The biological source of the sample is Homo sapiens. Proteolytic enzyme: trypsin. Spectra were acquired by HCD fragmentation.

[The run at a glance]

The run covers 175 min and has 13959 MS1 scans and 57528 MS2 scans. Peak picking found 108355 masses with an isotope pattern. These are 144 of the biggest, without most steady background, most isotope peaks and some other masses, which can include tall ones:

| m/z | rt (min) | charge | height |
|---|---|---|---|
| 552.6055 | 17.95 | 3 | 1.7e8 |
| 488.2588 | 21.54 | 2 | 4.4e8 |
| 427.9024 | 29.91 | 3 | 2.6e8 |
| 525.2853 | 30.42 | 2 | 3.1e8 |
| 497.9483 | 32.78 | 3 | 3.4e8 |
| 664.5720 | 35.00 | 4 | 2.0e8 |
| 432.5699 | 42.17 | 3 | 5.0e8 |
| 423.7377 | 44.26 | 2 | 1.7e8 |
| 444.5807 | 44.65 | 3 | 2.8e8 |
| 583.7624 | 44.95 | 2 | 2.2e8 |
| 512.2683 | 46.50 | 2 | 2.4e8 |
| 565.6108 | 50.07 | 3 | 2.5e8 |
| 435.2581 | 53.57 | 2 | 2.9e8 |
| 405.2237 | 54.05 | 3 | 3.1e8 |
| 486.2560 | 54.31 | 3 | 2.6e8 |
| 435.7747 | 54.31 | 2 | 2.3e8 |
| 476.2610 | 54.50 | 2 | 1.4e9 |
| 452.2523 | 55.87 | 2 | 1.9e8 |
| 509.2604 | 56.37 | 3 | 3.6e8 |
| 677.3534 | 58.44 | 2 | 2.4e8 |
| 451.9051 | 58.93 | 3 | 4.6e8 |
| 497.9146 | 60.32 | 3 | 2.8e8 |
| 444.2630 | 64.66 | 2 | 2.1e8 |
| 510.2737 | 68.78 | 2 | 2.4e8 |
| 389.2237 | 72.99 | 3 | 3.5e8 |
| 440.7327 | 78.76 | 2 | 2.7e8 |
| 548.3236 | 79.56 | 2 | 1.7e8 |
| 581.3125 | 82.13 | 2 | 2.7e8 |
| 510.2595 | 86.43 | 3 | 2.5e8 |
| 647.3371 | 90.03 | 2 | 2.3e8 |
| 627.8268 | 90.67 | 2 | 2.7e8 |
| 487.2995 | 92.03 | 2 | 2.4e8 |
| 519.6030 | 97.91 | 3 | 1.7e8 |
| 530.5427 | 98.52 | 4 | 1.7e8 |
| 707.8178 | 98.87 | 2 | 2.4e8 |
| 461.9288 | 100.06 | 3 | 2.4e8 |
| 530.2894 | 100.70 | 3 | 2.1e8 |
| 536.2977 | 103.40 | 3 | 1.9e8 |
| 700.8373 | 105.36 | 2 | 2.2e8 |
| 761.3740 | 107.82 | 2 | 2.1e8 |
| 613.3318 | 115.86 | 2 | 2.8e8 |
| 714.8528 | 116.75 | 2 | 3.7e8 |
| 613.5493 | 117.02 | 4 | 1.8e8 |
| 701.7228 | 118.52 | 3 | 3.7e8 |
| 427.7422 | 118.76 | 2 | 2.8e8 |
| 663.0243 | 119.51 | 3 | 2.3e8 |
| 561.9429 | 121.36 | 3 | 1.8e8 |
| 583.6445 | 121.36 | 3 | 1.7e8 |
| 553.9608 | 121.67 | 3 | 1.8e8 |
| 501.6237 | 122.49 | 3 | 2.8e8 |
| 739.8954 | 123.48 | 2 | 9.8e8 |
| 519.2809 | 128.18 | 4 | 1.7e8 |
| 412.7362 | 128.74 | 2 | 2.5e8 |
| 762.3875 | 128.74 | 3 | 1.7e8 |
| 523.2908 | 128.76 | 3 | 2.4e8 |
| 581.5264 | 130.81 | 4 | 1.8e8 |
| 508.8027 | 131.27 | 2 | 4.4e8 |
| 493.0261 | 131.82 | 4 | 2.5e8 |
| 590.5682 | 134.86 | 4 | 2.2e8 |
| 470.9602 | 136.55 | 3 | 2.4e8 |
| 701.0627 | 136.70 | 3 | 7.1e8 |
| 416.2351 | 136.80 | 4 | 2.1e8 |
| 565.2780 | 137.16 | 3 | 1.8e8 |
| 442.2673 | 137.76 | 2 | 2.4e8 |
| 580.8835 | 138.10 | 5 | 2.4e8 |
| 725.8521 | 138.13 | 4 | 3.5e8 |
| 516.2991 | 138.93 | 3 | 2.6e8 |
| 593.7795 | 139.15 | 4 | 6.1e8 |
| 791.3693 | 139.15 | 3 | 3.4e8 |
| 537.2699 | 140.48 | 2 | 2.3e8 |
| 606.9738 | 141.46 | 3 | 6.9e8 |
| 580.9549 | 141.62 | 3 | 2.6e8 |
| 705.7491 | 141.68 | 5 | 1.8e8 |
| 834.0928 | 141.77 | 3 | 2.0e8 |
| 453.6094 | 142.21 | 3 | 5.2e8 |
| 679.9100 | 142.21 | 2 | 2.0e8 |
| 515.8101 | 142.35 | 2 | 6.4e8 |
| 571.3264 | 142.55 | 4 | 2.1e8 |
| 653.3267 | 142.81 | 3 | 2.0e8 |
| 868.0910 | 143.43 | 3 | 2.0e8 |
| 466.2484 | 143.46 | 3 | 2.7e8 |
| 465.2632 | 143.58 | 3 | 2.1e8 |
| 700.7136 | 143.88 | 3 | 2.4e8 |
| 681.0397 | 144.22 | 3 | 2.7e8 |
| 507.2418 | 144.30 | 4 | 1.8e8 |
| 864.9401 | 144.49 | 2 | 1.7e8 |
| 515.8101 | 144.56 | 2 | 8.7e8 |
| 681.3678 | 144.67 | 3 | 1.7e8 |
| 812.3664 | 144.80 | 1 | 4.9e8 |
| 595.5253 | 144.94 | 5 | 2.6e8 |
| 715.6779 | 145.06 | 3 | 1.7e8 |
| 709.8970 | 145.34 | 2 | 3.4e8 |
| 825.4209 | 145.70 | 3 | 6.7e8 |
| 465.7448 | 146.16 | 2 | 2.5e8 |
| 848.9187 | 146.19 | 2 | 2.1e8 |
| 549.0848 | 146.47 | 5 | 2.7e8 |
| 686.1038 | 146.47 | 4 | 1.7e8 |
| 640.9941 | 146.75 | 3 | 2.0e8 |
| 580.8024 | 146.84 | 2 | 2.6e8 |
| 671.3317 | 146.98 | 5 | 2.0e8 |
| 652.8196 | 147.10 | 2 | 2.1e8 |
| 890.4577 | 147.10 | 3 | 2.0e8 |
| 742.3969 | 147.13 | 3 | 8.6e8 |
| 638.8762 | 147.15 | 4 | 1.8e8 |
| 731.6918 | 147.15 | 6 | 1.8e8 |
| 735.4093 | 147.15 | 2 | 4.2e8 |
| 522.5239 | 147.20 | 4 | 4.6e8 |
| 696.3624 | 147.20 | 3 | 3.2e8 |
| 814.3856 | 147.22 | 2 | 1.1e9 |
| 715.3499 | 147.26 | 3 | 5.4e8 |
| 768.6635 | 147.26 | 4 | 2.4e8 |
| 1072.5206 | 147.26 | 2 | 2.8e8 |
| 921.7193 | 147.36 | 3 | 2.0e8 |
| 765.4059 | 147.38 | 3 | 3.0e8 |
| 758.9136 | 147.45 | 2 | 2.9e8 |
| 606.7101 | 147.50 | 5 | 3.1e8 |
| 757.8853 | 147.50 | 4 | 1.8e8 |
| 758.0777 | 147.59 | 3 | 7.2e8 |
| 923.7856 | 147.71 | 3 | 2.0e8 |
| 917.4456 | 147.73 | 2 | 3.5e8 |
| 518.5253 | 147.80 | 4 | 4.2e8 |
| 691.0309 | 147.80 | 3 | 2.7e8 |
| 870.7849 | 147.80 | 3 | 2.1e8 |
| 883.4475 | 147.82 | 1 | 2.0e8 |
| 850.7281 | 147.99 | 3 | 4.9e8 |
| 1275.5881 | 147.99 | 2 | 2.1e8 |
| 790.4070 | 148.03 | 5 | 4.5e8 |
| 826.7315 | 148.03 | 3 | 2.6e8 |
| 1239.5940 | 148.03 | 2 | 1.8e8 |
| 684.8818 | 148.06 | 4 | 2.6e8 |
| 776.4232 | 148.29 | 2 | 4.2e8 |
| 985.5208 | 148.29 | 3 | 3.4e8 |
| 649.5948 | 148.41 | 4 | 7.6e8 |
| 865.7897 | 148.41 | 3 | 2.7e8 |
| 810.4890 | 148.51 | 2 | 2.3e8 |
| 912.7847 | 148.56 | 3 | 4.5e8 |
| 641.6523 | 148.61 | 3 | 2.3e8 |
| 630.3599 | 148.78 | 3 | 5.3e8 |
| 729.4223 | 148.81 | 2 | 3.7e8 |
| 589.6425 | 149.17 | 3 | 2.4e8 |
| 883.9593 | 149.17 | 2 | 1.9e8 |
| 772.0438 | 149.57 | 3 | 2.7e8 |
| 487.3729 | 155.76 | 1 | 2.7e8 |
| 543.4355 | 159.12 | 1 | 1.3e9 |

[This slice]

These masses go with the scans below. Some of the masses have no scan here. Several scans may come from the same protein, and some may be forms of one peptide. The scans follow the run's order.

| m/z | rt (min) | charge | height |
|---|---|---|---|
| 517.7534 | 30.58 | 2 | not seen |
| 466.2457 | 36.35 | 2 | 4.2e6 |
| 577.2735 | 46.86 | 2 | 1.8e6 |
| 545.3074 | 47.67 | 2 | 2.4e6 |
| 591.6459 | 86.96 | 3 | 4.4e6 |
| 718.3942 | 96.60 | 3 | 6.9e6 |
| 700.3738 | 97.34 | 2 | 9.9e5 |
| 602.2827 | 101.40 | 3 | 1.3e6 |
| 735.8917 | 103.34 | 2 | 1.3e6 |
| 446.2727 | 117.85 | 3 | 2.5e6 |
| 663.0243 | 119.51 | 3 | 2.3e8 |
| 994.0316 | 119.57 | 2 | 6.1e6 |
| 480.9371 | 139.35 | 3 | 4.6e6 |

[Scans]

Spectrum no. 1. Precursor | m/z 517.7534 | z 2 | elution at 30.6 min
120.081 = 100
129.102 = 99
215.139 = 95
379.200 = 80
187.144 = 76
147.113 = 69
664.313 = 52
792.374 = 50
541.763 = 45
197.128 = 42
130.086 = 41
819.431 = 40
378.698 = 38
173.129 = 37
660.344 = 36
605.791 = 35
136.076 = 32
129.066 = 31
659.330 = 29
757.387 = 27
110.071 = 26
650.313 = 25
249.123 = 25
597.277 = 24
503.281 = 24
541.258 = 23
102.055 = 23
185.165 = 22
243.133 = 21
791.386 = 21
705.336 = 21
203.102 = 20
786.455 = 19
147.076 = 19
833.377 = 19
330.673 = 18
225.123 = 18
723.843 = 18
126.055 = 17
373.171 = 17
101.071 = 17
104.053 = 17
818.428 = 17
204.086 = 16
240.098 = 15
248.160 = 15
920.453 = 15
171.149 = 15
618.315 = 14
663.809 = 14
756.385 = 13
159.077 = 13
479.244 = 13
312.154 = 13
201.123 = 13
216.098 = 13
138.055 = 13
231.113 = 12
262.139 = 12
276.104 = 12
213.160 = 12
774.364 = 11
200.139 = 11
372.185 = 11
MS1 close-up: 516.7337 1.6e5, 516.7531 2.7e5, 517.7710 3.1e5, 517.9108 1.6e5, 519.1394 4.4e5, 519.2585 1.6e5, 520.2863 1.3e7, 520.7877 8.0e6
Putative peptide: ELSSDLQDK (confidence 0.99)
From: IQ motif and SEC7 domain-containing protein 1 (IQSEC1, Q6DN90)
Matched peaks: 129.10 [y1-H2O]; 215.14 [a2]; 147.11 [y1]; 792.37 [y7]; 130.09 [y1-NH3]; 503.28 [y4]; 102.06 [a1]; 243.13 [b2]; 705.34 [y6]; 225.12 [b2-H2O]; 373.17 [y3-NH3]; 101.07 [immonium Q]; 312.15 [b3-H2O]; 262.14 [y2]; 774.36 [y7-H2O]; 372.19 [y3-H2O]

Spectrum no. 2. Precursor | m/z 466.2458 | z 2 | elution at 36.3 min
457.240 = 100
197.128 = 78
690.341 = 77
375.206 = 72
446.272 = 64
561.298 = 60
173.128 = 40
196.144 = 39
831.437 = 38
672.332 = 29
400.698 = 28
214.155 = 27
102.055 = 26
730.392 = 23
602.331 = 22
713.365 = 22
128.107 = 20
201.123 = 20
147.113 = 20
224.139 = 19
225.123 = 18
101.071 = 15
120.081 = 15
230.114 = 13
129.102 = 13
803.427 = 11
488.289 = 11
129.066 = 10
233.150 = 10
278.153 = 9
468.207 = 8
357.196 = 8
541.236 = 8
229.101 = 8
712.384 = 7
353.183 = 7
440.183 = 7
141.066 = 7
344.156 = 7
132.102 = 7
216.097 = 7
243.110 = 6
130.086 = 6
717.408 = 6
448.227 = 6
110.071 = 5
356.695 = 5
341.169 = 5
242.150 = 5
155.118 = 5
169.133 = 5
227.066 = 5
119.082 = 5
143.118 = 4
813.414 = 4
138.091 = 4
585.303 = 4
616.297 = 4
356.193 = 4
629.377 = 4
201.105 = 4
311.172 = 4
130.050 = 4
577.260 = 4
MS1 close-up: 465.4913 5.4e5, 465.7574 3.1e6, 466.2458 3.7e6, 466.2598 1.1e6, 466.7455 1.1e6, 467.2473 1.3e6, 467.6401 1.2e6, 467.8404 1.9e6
Putative peptide: QLEDGRTL (confidence 0.99)
From: Ubiquitin-ribosomal protein eS31 fusion protein (RPS27A, P62979) (or a close relative)
Matched peaks: 457.24 [p-H2O++]; 690.34 [y6]; 446.27 [y4]; 561.30 [y5]; 672.33 [y6-H2O]; 400.70 [b7++]; 214.16 [a2]; 102.06 [immonium E]; 224.14 [b2-H2O]; 225.12 [b2-NH3]; 101.07 [a1]; 803.43 [y7]; 233.15 [y2]; 468.21 [b4-H2O]; 353.18 [b3-H2O]; 132.10 [y1]; 341.17 [b6-H2O++]; 242.15 [b2]

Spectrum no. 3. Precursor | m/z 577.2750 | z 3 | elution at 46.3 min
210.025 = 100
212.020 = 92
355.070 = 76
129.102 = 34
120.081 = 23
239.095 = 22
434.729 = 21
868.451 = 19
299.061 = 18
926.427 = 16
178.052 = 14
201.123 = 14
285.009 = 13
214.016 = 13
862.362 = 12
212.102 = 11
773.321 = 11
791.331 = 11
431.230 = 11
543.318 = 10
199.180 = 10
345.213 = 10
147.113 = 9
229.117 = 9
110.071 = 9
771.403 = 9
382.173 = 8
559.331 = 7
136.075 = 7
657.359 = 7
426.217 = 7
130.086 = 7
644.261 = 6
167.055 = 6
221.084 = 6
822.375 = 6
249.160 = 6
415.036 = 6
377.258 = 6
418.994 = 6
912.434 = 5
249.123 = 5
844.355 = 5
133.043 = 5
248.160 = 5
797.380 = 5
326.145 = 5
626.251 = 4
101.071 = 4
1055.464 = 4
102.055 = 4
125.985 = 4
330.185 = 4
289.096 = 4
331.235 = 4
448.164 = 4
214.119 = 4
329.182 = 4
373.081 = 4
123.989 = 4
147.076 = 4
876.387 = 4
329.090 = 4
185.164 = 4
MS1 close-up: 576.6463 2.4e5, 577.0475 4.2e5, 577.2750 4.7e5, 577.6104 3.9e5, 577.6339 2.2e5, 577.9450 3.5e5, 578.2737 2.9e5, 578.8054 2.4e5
Putative peptide: STSHSGSFAPNNPDLAK (confidence 0.99)
From: Rap1 GTPase-activating protein 1 (RAP1GAP, P47736)
Matched peaks: 129.10 [y1-H2O]; 120.08 [immonium F]; 434.73 [y8++]; 868.45 [y8]; 201.12 [y2-NH3]; 862.36 [b9]; 773.32 [b8-H2O]; 791.33 [b8]; 543.32 [y5]; 147.11 [y1]; 110.07 [immonium H]; 771.40 [y7]; 657.36 [y6]; 426.22 [y8-NH3++]; 130.09 [y1-NH3]; 644.26 [b7]; 844.36 [b9-H2O]; 326.15 [internal-TSH]; 626.25 [b7-H2O]; 1055.46 [b11-H2O]; 331.24 [y3]; 329.18 [y6++]

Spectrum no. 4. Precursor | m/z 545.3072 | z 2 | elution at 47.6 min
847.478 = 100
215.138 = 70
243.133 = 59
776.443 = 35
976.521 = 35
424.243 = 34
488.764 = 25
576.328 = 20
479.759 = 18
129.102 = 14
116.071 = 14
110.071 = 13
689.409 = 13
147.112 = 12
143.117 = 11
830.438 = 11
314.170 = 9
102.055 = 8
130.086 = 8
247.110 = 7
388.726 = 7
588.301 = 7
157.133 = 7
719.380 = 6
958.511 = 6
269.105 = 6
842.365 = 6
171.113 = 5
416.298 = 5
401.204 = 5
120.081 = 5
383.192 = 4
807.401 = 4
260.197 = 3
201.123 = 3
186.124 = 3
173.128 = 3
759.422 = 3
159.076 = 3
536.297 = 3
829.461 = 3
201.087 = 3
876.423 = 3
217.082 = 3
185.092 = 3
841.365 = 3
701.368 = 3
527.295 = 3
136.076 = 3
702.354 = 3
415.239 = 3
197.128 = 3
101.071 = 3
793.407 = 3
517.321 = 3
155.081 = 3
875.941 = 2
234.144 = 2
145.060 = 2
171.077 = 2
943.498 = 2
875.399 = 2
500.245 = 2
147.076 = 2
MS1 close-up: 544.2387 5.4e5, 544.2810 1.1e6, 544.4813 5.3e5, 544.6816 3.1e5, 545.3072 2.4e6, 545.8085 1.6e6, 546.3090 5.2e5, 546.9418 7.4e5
Putative peptide: IEASLC(+57.02)RIK (confidence 0.99)
From: Guanine nucleotide-binding protein G(I)/G(S)/G(O) subunit gamma-3 (GNG3, P63215)
Matched peaks: 847.48 [y7]; 215.14 [a2]; 243.13 [b2]; 776.44 [y6]; 976.52 [y8]; 424.24 [y7++]; 488.76 [y8++]; 576.33 [y4]; 479.76 [y8-H2O++]; 129.10 [y1-H2O]; 689.41 [y5]; 147.11 [y1]; 314.17 [b3]; 102.06 [immonium E]; 130.09 [y1-NH3]; 388.73 [y6++]; 958.51 [y8-H2O]; 416.30 [y3]; 401.20 [b4]; 383.19 [b4-H2O]; 260.20 [y2]; 201.12 [internal-SL]; 173.13 [internal-SL-CO]; 759.42 [y6-NH3]; 159.08 [internal-AS]; 536.30 [p-H2O++]; 829.46 [y7-H2O]; 201.09 [internal-EA]; 415.24 [y7-H2O++]; 943.50 [b8]

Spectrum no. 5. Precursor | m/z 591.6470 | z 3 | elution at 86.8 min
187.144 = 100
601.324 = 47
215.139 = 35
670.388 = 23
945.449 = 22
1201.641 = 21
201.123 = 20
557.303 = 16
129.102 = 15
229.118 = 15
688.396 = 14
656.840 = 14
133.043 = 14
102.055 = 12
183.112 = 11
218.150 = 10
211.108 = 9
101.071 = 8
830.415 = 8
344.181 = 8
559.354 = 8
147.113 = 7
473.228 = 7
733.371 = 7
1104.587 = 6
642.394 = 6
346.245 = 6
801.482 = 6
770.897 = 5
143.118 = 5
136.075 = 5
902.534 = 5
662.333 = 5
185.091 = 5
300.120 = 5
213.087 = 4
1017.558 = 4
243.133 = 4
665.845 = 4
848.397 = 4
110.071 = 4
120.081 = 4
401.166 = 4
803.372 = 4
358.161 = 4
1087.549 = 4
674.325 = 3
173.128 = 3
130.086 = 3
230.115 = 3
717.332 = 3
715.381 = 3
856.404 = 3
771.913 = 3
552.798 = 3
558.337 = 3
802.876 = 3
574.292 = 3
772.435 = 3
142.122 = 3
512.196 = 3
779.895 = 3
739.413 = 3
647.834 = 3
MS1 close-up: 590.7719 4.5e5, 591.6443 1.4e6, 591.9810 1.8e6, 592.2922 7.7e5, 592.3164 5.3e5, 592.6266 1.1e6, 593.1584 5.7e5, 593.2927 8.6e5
Putative peptide: TLEVEPSDTIENVKAK (confidence 0.99)
From: Ubiquitin-ribosomal protein eS31 fusion protein (RPS27A, P62979) (or a close relative)
Matched peaks: 187.14 [a2]; 601.32 [y11++]; 215.14 [b2]; 670.39 [y6-H2O]; 1201.64 [y11]; 201.12 [y2-NH3]; 129.10 [y1-H2O]; 229.12 [internal-EV]; 688.40 [y6]; 656.84 [y12-H2O++]; 102.06 [immonium E]; 218.15 [y2]; 211.11 [internal-EV-H2O]; 344.18 [b3]; 559.35 [y5]; 147.11 [y1]; 1104.59 [y10]; 346.25 [y3]; 801.48 [y7]; 770.90 [y14-H2O++]; 902.53 [y8]; 185.09 [internal-PS]; 300.12 [internal-PSD]; 1017.56 [y9]; 243.13 [internal-LE]; 665.85 [y12++]; 401.17 [internal-PSDT]; 358.16 [internal-EVE]; 130.09 [y1-NH3]; 715.38 [y13++]; 552.80 [y10++]; 779.90 [y14++]

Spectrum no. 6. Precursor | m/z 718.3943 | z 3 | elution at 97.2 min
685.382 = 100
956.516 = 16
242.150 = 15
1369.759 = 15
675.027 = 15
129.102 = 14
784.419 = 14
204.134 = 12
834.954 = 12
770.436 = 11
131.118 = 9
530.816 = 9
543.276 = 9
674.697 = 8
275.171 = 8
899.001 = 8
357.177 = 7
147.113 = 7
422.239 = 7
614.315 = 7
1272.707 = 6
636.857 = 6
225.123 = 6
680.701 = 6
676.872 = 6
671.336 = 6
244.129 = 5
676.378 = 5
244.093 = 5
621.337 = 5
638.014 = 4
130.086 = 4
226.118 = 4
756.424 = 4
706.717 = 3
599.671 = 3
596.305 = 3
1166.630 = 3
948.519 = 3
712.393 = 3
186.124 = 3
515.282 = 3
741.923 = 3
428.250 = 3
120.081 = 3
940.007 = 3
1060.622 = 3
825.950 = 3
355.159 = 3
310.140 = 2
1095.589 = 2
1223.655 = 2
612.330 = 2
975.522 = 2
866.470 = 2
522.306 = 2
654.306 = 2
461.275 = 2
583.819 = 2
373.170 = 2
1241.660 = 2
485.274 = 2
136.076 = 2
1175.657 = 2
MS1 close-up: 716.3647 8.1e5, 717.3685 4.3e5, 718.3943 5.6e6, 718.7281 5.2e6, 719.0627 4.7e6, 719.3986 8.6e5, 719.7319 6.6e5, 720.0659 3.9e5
Putative peptide: IQDKEGIPPDQQRLIFAGK (confidence 0.99)
From: Ubiquitin-ribosomal protein eS31 fusion protein (RPS27A, P62979) (or a close relative)
Matched peaks: 685.38 [y12++]; 956.52 [y17++]; 242.15 [b2]; 1369.76 [y12]; 129.10 [y1-H2O]; 784.42 [b7]; 204.13 [y2]; 834.95 [y15++]; 770.44 [y14++]; 530.82 [y9++]; 275.17 [y3]; 899.00 [y16++]; 357.18 [b3]; 147.11 [y1]; 422.24 [y4]; 614.32 [b5]; 1272.71 [y11]; 636.86 [y11++]; 225.12 [b2-NH3]; 680.70 [y18+++]; 676.87 [y12-NH3++]; 671.34 [b6]; 244.13 [internal-DK]; 676.38 [y12-H2O++]; 244.09 [internal-QD]; 638.01 [y17+++]; 130.09 [y1-NH3]; 756.42 [a7]; 599.67 [y16+++]; 596.31 [b5-H2O]; 712.39 [p-H2O+++]; 186.12 [y2-H2O]; 741.92 [y13++]; 428.25 [internal-KEGI]; 120.08 [immonium F]; 940.01 [b16++]; 1060.62 [y9]; 825.95 [y15-H2O++]; 355.16 [internal-DKE-H2O]; 310.14 [internal-PPD]; 975.52 [b17++]; 866.47 [b15++]; 522.31 [y9-NH3++]; 654.31 [b6-NH3]; 373.17 [internal-DKE]; 485.27 [b4]; 1175.66 [y10]

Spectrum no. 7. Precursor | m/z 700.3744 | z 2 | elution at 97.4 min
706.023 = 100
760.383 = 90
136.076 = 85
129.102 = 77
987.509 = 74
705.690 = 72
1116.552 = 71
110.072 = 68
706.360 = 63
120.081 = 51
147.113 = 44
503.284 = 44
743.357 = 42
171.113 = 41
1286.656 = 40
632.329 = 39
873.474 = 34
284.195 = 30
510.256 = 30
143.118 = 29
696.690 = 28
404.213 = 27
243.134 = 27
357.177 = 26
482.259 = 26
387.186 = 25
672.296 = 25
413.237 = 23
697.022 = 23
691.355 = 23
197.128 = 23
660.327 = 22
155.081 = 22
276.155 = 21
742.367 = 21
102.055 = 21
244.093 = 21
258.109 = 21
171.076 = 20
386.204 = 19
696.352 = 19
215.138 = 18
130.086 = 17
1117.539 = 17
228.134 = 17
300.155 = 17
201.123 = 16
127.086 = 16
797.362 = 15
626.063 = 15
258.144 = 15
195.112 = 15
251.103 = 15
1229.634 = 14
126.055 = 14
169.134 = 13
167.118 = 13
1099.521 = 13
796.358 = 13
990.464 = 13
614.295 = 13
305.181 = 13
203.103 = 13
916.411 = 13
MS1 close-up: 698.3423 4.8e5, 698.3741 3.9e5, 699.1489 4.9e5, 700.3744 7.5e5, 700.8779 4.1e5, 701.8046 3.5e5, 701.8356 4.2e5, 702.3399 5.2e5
Putative peptide: IGIENIQEVQEK (confidence 0.99)
From: Rap1 GTPase-activating protein 1 (RAP1GAP, P47736)
Matched peaks: 760.38 [y6]; 129.10 [y1-H2O]; 987.51 [y8]; 1116.55 [y9]; 147.11 [y1]; 503.28 [y4]; 743.36 [y6-NH3]; 171.11 [b2]; 1286.66 [y11]; 632.33 [y5]; 873.47 [y7]; 284.20 [b3]; 510.26 [b5-NH3]; 143.12 [a2]; 404.21 [y3]; 243.13 [internal-IE]; 357.18 [internal-IEN]; 387.19 [y3-NH3]; 413.24 [b4]; 276.16 [y2]; 742.37 [y6-H2O]; 102.06 [immonium E]; 244.09 [internal-EN]; 258.11 [internal-QE]; 386.20 [y3-H2O]; 215.14 [internal-IE-CO]; 130.09 [y1-NH3]; 228.13 [internal-NI]; 300.16 [internal-GIE]; 258.14 [y2-H2O]; 1229.63 [y10]; 1099.52 [y9-NH3]

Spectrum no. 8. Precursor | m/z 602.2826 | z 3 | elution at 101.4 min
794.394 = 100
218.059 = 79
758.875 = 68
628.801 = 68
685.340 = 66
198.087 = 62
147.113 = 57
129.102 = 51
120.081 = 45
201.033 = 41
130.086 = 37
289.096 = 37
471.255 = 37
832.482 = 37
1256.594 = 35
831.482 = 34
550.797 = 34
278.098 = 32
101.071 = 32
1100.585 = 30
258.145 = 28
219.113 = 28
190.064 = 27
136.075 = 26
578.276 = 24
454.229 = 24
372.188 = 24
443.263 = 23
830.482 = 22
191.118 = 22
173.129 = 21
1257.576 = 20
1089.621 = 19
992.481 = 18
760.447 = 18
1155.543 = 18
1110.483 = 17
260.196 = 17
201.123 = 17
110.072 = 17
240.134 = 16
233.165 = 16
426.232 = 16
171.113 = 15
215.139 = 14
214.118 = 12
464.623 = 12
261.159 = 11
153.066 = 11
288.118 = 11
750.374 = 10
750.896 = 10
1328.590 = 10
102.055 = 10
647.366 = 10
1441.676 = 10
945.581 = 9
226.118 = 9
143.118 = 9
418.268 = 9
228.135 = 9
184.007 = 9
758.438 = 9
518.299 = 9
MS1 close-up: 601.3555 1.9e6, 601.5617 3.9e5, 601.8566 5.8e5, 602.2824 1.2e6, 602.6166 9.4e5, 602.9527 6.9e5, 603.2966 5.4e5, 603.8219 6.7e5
Putative peptide: GC(+57.02)AFLTYC(+57.02)ERESALK (confidence 0.99)
From: Isoform 5 of CUGBP Elav-like family member 4 (CELF4, Q9BZC1-5) (or a close relative)
Matched peaks: 794.39 [y13++]; 218.06 [b2]; 758.88 [y12++]; 628.80 [y10++]; 685.34 [y11++]; 147.11 [y1]; 129.10 [y1-H2O]; 120.08 [immonium F]; 130.09 [y1-NH3]; 289.10 [b3]; 1256.59 [y10]; 219.11 [internal-AF]; 190.06 [a2]; 136.08 [immonium Y]; 578.28 [y9++]; 191.12 [internal-AF-CO]; 992.48 [y8]; 1155.54 [y9]; 260.20 [y2]; 201.12 [y4-NH3++]; 233.17 [internal-FL-CO]; 215.14 [internal-LT]; 261.16 [internal-FL]; 288.12 [internal-ESA]; 102.06 [immonium E]; 418.27 [y4]

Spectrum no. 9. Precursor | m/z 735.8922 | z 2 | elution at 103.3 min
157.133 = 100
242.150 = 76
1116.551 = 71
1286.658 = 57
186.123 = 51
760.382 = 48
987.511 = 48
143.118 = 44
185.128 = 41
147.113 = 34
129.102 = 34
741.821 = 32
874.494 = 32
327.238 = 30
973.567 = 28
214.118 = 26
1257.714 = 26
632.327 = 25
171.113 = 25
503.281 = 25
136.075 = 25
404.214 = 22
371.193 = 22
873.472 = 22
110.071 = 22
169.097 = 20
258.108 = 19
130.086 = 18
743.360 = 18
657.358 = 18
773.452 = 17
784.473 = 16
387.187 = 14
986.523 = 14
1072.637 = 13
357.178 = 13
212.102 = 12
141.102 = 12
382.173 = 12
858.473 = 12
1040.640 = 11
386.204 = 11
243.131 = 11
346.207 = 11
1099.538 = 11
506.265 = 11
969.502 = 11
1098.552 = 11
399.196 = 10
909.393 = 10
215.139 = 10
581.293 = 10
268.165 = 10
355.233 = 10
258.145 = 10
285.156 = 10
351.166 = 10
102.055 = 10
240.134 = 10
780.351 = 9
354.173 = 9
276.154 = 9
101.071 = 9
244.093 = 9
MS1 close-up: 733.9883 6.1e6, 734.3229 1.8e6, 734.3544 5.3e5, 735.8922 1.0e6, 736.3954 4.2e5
Compared with scan 7, the neutral mass is about 71.04 Da heavier. Shared peaks include scan 7's y3, y4, y5, y6, y7, y8, y9 and y11. Shifted by that mass: scan 7's b2 to 242.15 (b3 here), b3 to 355.23 (b4 here).
Putative peptide: AIGIENIQEVQEK (confidence 0.99)
From: Rap1 GTPase-activating protein 1 (RAP1GAP, P47736)
Matched peaks: 157.13 [a2]; 242.15 [b3]; 1116.55 [y9]; 1286.66 [y11]; 760.38 [y6]; 987.51 [y8]; 143.12 [internal-IG-CO]; 185.13 [b2]; 147.11 [y1]; 129.10 [y1-H2O]; 327.24 [a4]; 632.33 [y5]; 171.11 [internal-IG]; 503.28 [y4]; 404.21 [y3]; 371.19 [internal-IQE]; 873.47 [y7]; 258.11 [internal-QE]; 130.09 [y1-NH3]; 743.36 [y6-NH3]; 387.19 [y3-NH3]; 357.18 [internal-IEN]; 386.20 [y3-H2O]; 243.13 [internal-IE]; 969.50 [y8-H2O]; 215.14 [internal-IE-CO]; 581.29 [b6-NH3]; 355.23 [b4]; 258.15 [y2-H2O]; 102.06 [immonium E]; 276.15 [y2]; 101.07 [immonium Q]; 244.09 [internal-EN]

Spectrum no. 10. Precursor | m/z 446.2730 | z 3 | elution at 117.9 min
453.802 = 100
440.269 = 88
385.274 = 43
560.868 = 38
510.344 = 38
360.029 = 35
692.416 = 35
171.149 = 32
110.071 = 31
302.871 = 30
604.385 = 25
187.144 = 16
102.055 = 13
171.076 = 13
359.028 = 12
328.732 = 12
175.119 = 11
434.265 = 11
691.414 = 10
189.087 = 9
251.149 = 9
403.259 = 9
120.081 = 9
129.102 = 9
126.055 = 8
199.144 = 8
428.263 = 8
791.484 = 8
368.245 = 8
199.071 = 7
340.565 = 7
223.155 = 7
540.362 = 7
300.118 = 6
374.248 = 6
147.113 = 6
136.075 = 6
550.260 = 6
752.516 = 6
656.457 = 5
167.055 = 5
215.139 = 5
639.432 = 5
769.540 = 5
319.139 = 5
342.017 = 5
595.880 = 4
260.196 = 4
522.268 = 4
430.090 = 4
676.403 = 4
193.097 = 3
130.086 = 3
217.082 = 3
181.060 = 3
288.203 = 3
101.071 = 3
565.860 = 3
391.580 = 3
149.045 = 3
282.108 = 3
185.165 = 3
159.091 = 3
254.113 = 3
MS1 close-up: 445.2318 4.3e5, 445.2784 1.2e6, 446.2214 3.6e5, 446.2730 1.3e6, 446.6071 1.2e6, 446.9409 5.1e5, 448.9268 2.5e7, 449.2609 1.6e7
Putative peptide: ESTLHLVLRLR (confidence 0.99)
From: Ubiquitin-ribosomal protein eS31 fusion protein (RPS27A, P62979) (or a close relative)
Matched peaks: 453.80 [y7++]; 440.27 [p-H2O+++]; 385.27 [y6++]; 560.87 [y9++]; 510.34 [y8++]; 110.07 [immonium H]; 604.39 [y10++]; 187.14 [internal-TL-CO]; 102.06 [a1]; 328.73 [y5++]; 175.12 [y1]; 189.09 [a2]; 251.15 [internal-LH]; 403.26 [y10+++]; 199.07 [b2-H2O]; 340.57 [y8+++]; 223.16 [internal-LH-CO]; 540.36 [y4-NH3]; 300.12 [b3-H2O]; 374.25 [y9+++]; 550.26 [b5-H2O]; 752.52 [y6-NH3]; 656.46 [y5]; 215.14 [internal-TL]; 639.43 [y5-NH3]; 769.54 [y6]; 217.08 [b2]; 288.20 [y2]

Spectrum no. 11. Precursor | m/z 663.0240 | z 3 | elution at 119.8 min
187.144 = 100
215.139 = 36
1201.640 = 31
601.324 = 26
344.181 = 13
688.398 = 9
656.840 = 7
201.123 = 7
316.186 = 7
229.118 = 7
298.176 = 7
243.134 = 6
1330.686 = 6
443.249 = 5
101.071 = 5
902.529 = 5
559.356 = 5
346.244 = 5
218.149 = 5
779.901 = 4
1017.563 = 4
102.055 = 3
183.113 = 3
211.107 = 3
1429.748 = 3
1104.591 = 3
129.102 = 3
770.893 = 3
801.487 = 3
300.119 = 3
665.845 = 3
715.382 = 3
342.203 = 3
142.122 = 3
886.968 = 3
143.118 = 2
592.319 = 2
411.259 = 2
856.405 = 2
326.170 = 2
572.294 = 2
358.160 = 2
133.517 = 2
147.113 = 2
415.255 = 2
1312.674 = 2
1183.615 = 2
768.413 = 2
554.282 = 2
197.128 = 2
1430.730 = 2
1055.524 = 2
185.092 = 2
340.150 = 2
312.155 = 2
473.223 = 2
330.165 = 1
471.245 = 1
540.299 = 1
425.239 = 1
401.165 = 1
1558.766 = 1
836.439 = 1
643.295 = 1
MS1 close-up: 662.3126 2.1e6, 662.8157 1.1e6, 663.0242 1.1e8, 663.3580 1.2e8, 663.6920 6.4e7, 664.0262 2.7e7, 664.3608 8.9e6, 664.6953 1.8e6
Relative to scan 5, the neutral mass is about 214.13 Da heavier. Recurring here: scan 5's y8, y9, y10, y11, y11++, y12++, y13++ and y14++.
Putative peptide: TITLEVEPSDTIENVKAK (confidence 0.99)
From: Ubiquitin-ribosomal protein eS31 fusion protein (RPS27A, P62979) (or a close relative)
Matched peaks: 187.14 [a2]; 215.14 [b2]; 1201.64 [y11]; 601.32 [y11++]; 344.18 [internal-TLE]; 688.40 [y6]; 656.84 [y12-H2O++]; 201.12 [y2-NH3]; 316.19 [b3]; 229.12 [internal-EV]; 298.18 [b3-H2O]; 243.13 [internal-LE]; 1330.69 [y12]; 443.25 [internal-TLEV]; 902.53 [y8]; 559.36 [y5]; 346.24 [y3]; 218.15 [y2]; 779.90 [y14++]; 1017.56 [y9]; 102.06 [immonium E]; 211.11 [internal-EV-H2O]; 1429.75 [y13]; 1104.59 [y10]; 129.10 [y1-H2O]; 770.89 [y14-H2O++]; 801.49 [y7]; 300.12 [internal-PSD]; 665.85 [y12++]; 715.38 [y13++]; 342.20 [internal-LEV]; 886.97 [y16++]; 592.32 [y11-H2O++]; 411.26 [b4-H2O]; 326.17 [internal-VEP]; 358.16 [internal-EVE]; 147.11 [y1]; 1312.67 [y12-H2O]; 768.41 [b7-H2O]; 197.13 [b2-H2O]; 185.09 [internal-PS]; 340.15 [internal-EVE-H2O]; 312.16 [internal-DTI-H2O]; 330.17 [internal-DTI]; 471.25 [internal-LEVE]; 540.30 [b5-H2O]; 401.17 [internal-PSDT]; 836.44 [y15++]; 643.30 [internal-PSDTIE]

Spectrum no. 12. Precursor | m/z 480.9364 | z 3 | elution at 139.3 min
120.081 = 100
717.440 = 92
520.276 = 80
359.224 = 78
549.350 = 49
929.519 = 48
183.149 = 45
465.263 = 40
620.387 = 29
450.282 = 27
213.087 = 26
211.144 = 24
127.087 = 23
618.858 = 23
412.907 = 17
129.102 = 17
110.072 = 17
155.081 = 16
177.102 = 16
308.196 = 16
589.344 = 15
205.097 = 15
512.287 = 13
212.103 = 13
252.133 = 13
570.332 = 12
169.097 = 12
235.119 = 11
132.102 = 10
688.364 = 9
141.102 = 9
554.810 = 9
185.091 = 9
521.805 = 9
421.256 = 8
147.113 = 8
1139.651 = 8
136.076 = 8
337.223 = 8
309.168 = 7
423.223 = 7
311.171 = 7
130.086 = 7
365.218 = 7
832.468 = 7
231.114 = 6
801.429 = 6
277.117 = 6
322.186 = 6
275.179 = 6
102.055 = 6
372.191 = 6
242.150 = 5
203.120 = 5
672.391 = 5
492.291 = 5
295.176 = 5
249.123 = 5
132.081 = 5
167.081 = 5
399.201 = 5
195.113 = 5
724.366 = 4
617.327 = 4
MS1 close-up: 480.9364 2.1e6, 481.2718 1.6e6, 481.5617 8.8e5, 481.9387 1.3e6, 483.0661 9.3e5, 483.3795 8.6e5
Putative peptide: FGPPLPDPAVFRK (confidence 0.99)
From: Rap1 GTPase-activating protein 1 (RAP1GAP, P47736)
Matched peaks: 120.08 [immonium F]; 717.44 [y6]; 520.28 [internal-PPLPD]; 359.22 [y6++]; 549.35 [y4]; 929.52 [y8]; 183.15 [internal-PL-CO]; 465.26 [y8++]; 620.39 [y5]; 450.28 [y3]; 213.09 [internal-PD]; 211.14 [internal-PL]; 127.09 [internal-GP-CO]; 618.86 [y11++]; 412.91 [y11+++]; 129.10 [y1-H2O]; 155.08 [internal-GP]; 177.10 [a2]; 308.20 [internal-PPL]; 205.10 [b2]; 512.29 [b5]; 252.13 [internal-GPP]; 570.33 [y10++]; 169.10 [internal-PA]; 141.10 [internal-PA-CO]; 185.09 [internal-PD-CO]; 521.81 [y9++]; 147.11 [y1]; 1139.65 [y10]; 423.22 [internal-PLPD]; 130.09 [y1-NH3]; 365.22 [internal-GPPL]; 832.47 [y7]; 275.18 [y4++]; 399.20 [b4]; 195.11 [internal-PP]; 724.37 [b7]; 617.33 [internal-PPLPDP]

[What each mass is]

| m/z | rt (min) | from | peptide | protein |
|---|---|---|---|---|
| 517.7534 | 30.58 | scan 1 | ELSSDLQDK | IQSEC1 |
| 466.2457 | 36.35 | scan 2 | QLEDGRTL | RPS27A (or a close relative) |
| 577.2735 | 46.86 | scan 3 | STSHSGSFAPNNPDLAK | RAP1GAP |
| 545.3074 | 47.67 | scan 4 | IEASLC(+57.02)RIK | GNG3 |
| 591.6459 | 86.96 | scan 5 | TLEVEPSDTIENVKAK | RPS27A (or a close relative) |
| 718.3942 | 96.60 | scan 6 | IQDKEGIPPDQQRLIFAGK | RPS27A (or a close relative) |
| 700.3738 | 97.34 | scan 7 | IGIENIQEVQEK | RAP1GAP |
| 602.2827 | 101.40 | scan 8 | GC(+57.02)AFLTYC(+57.02)ERESALK | CELF4 (or a close relative) |
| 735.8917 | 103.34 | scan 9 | AIGIENIQEVQEK | RAP1GAP |
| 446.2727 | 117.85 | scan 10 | ESTLHLVLRLR | RPS27A (or a close relative) |
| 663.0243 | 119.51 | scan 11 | TITLEVEPSDTIENVKAK | RPS27A (or a close relative) |
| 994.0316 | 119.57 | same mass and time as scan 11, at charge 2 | TITLEVEPSDTIENVKAK | RPS27A (or a close relative) |
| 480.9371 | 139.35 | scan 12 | FGPPLPDPAVFRK | RAP1GAP |

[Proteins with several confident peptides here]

- Scans 2, 5, 6, 10 and 11: 5 peptides of Ubiquitin-ribosomal protein eS31 fusion protein (RPS27A, P62979). These scans cover residues 12-56 and 64-74 of its 156 residues. Each could also come from a close relative.
- Scans 3, 7, 9 and 12: 4 peptides of Rap1 GTPase-activating protein 1 (RAP1GAP, P47736). These scans cover residues 345-357, 456-472 and 500-512 of its 663 residues.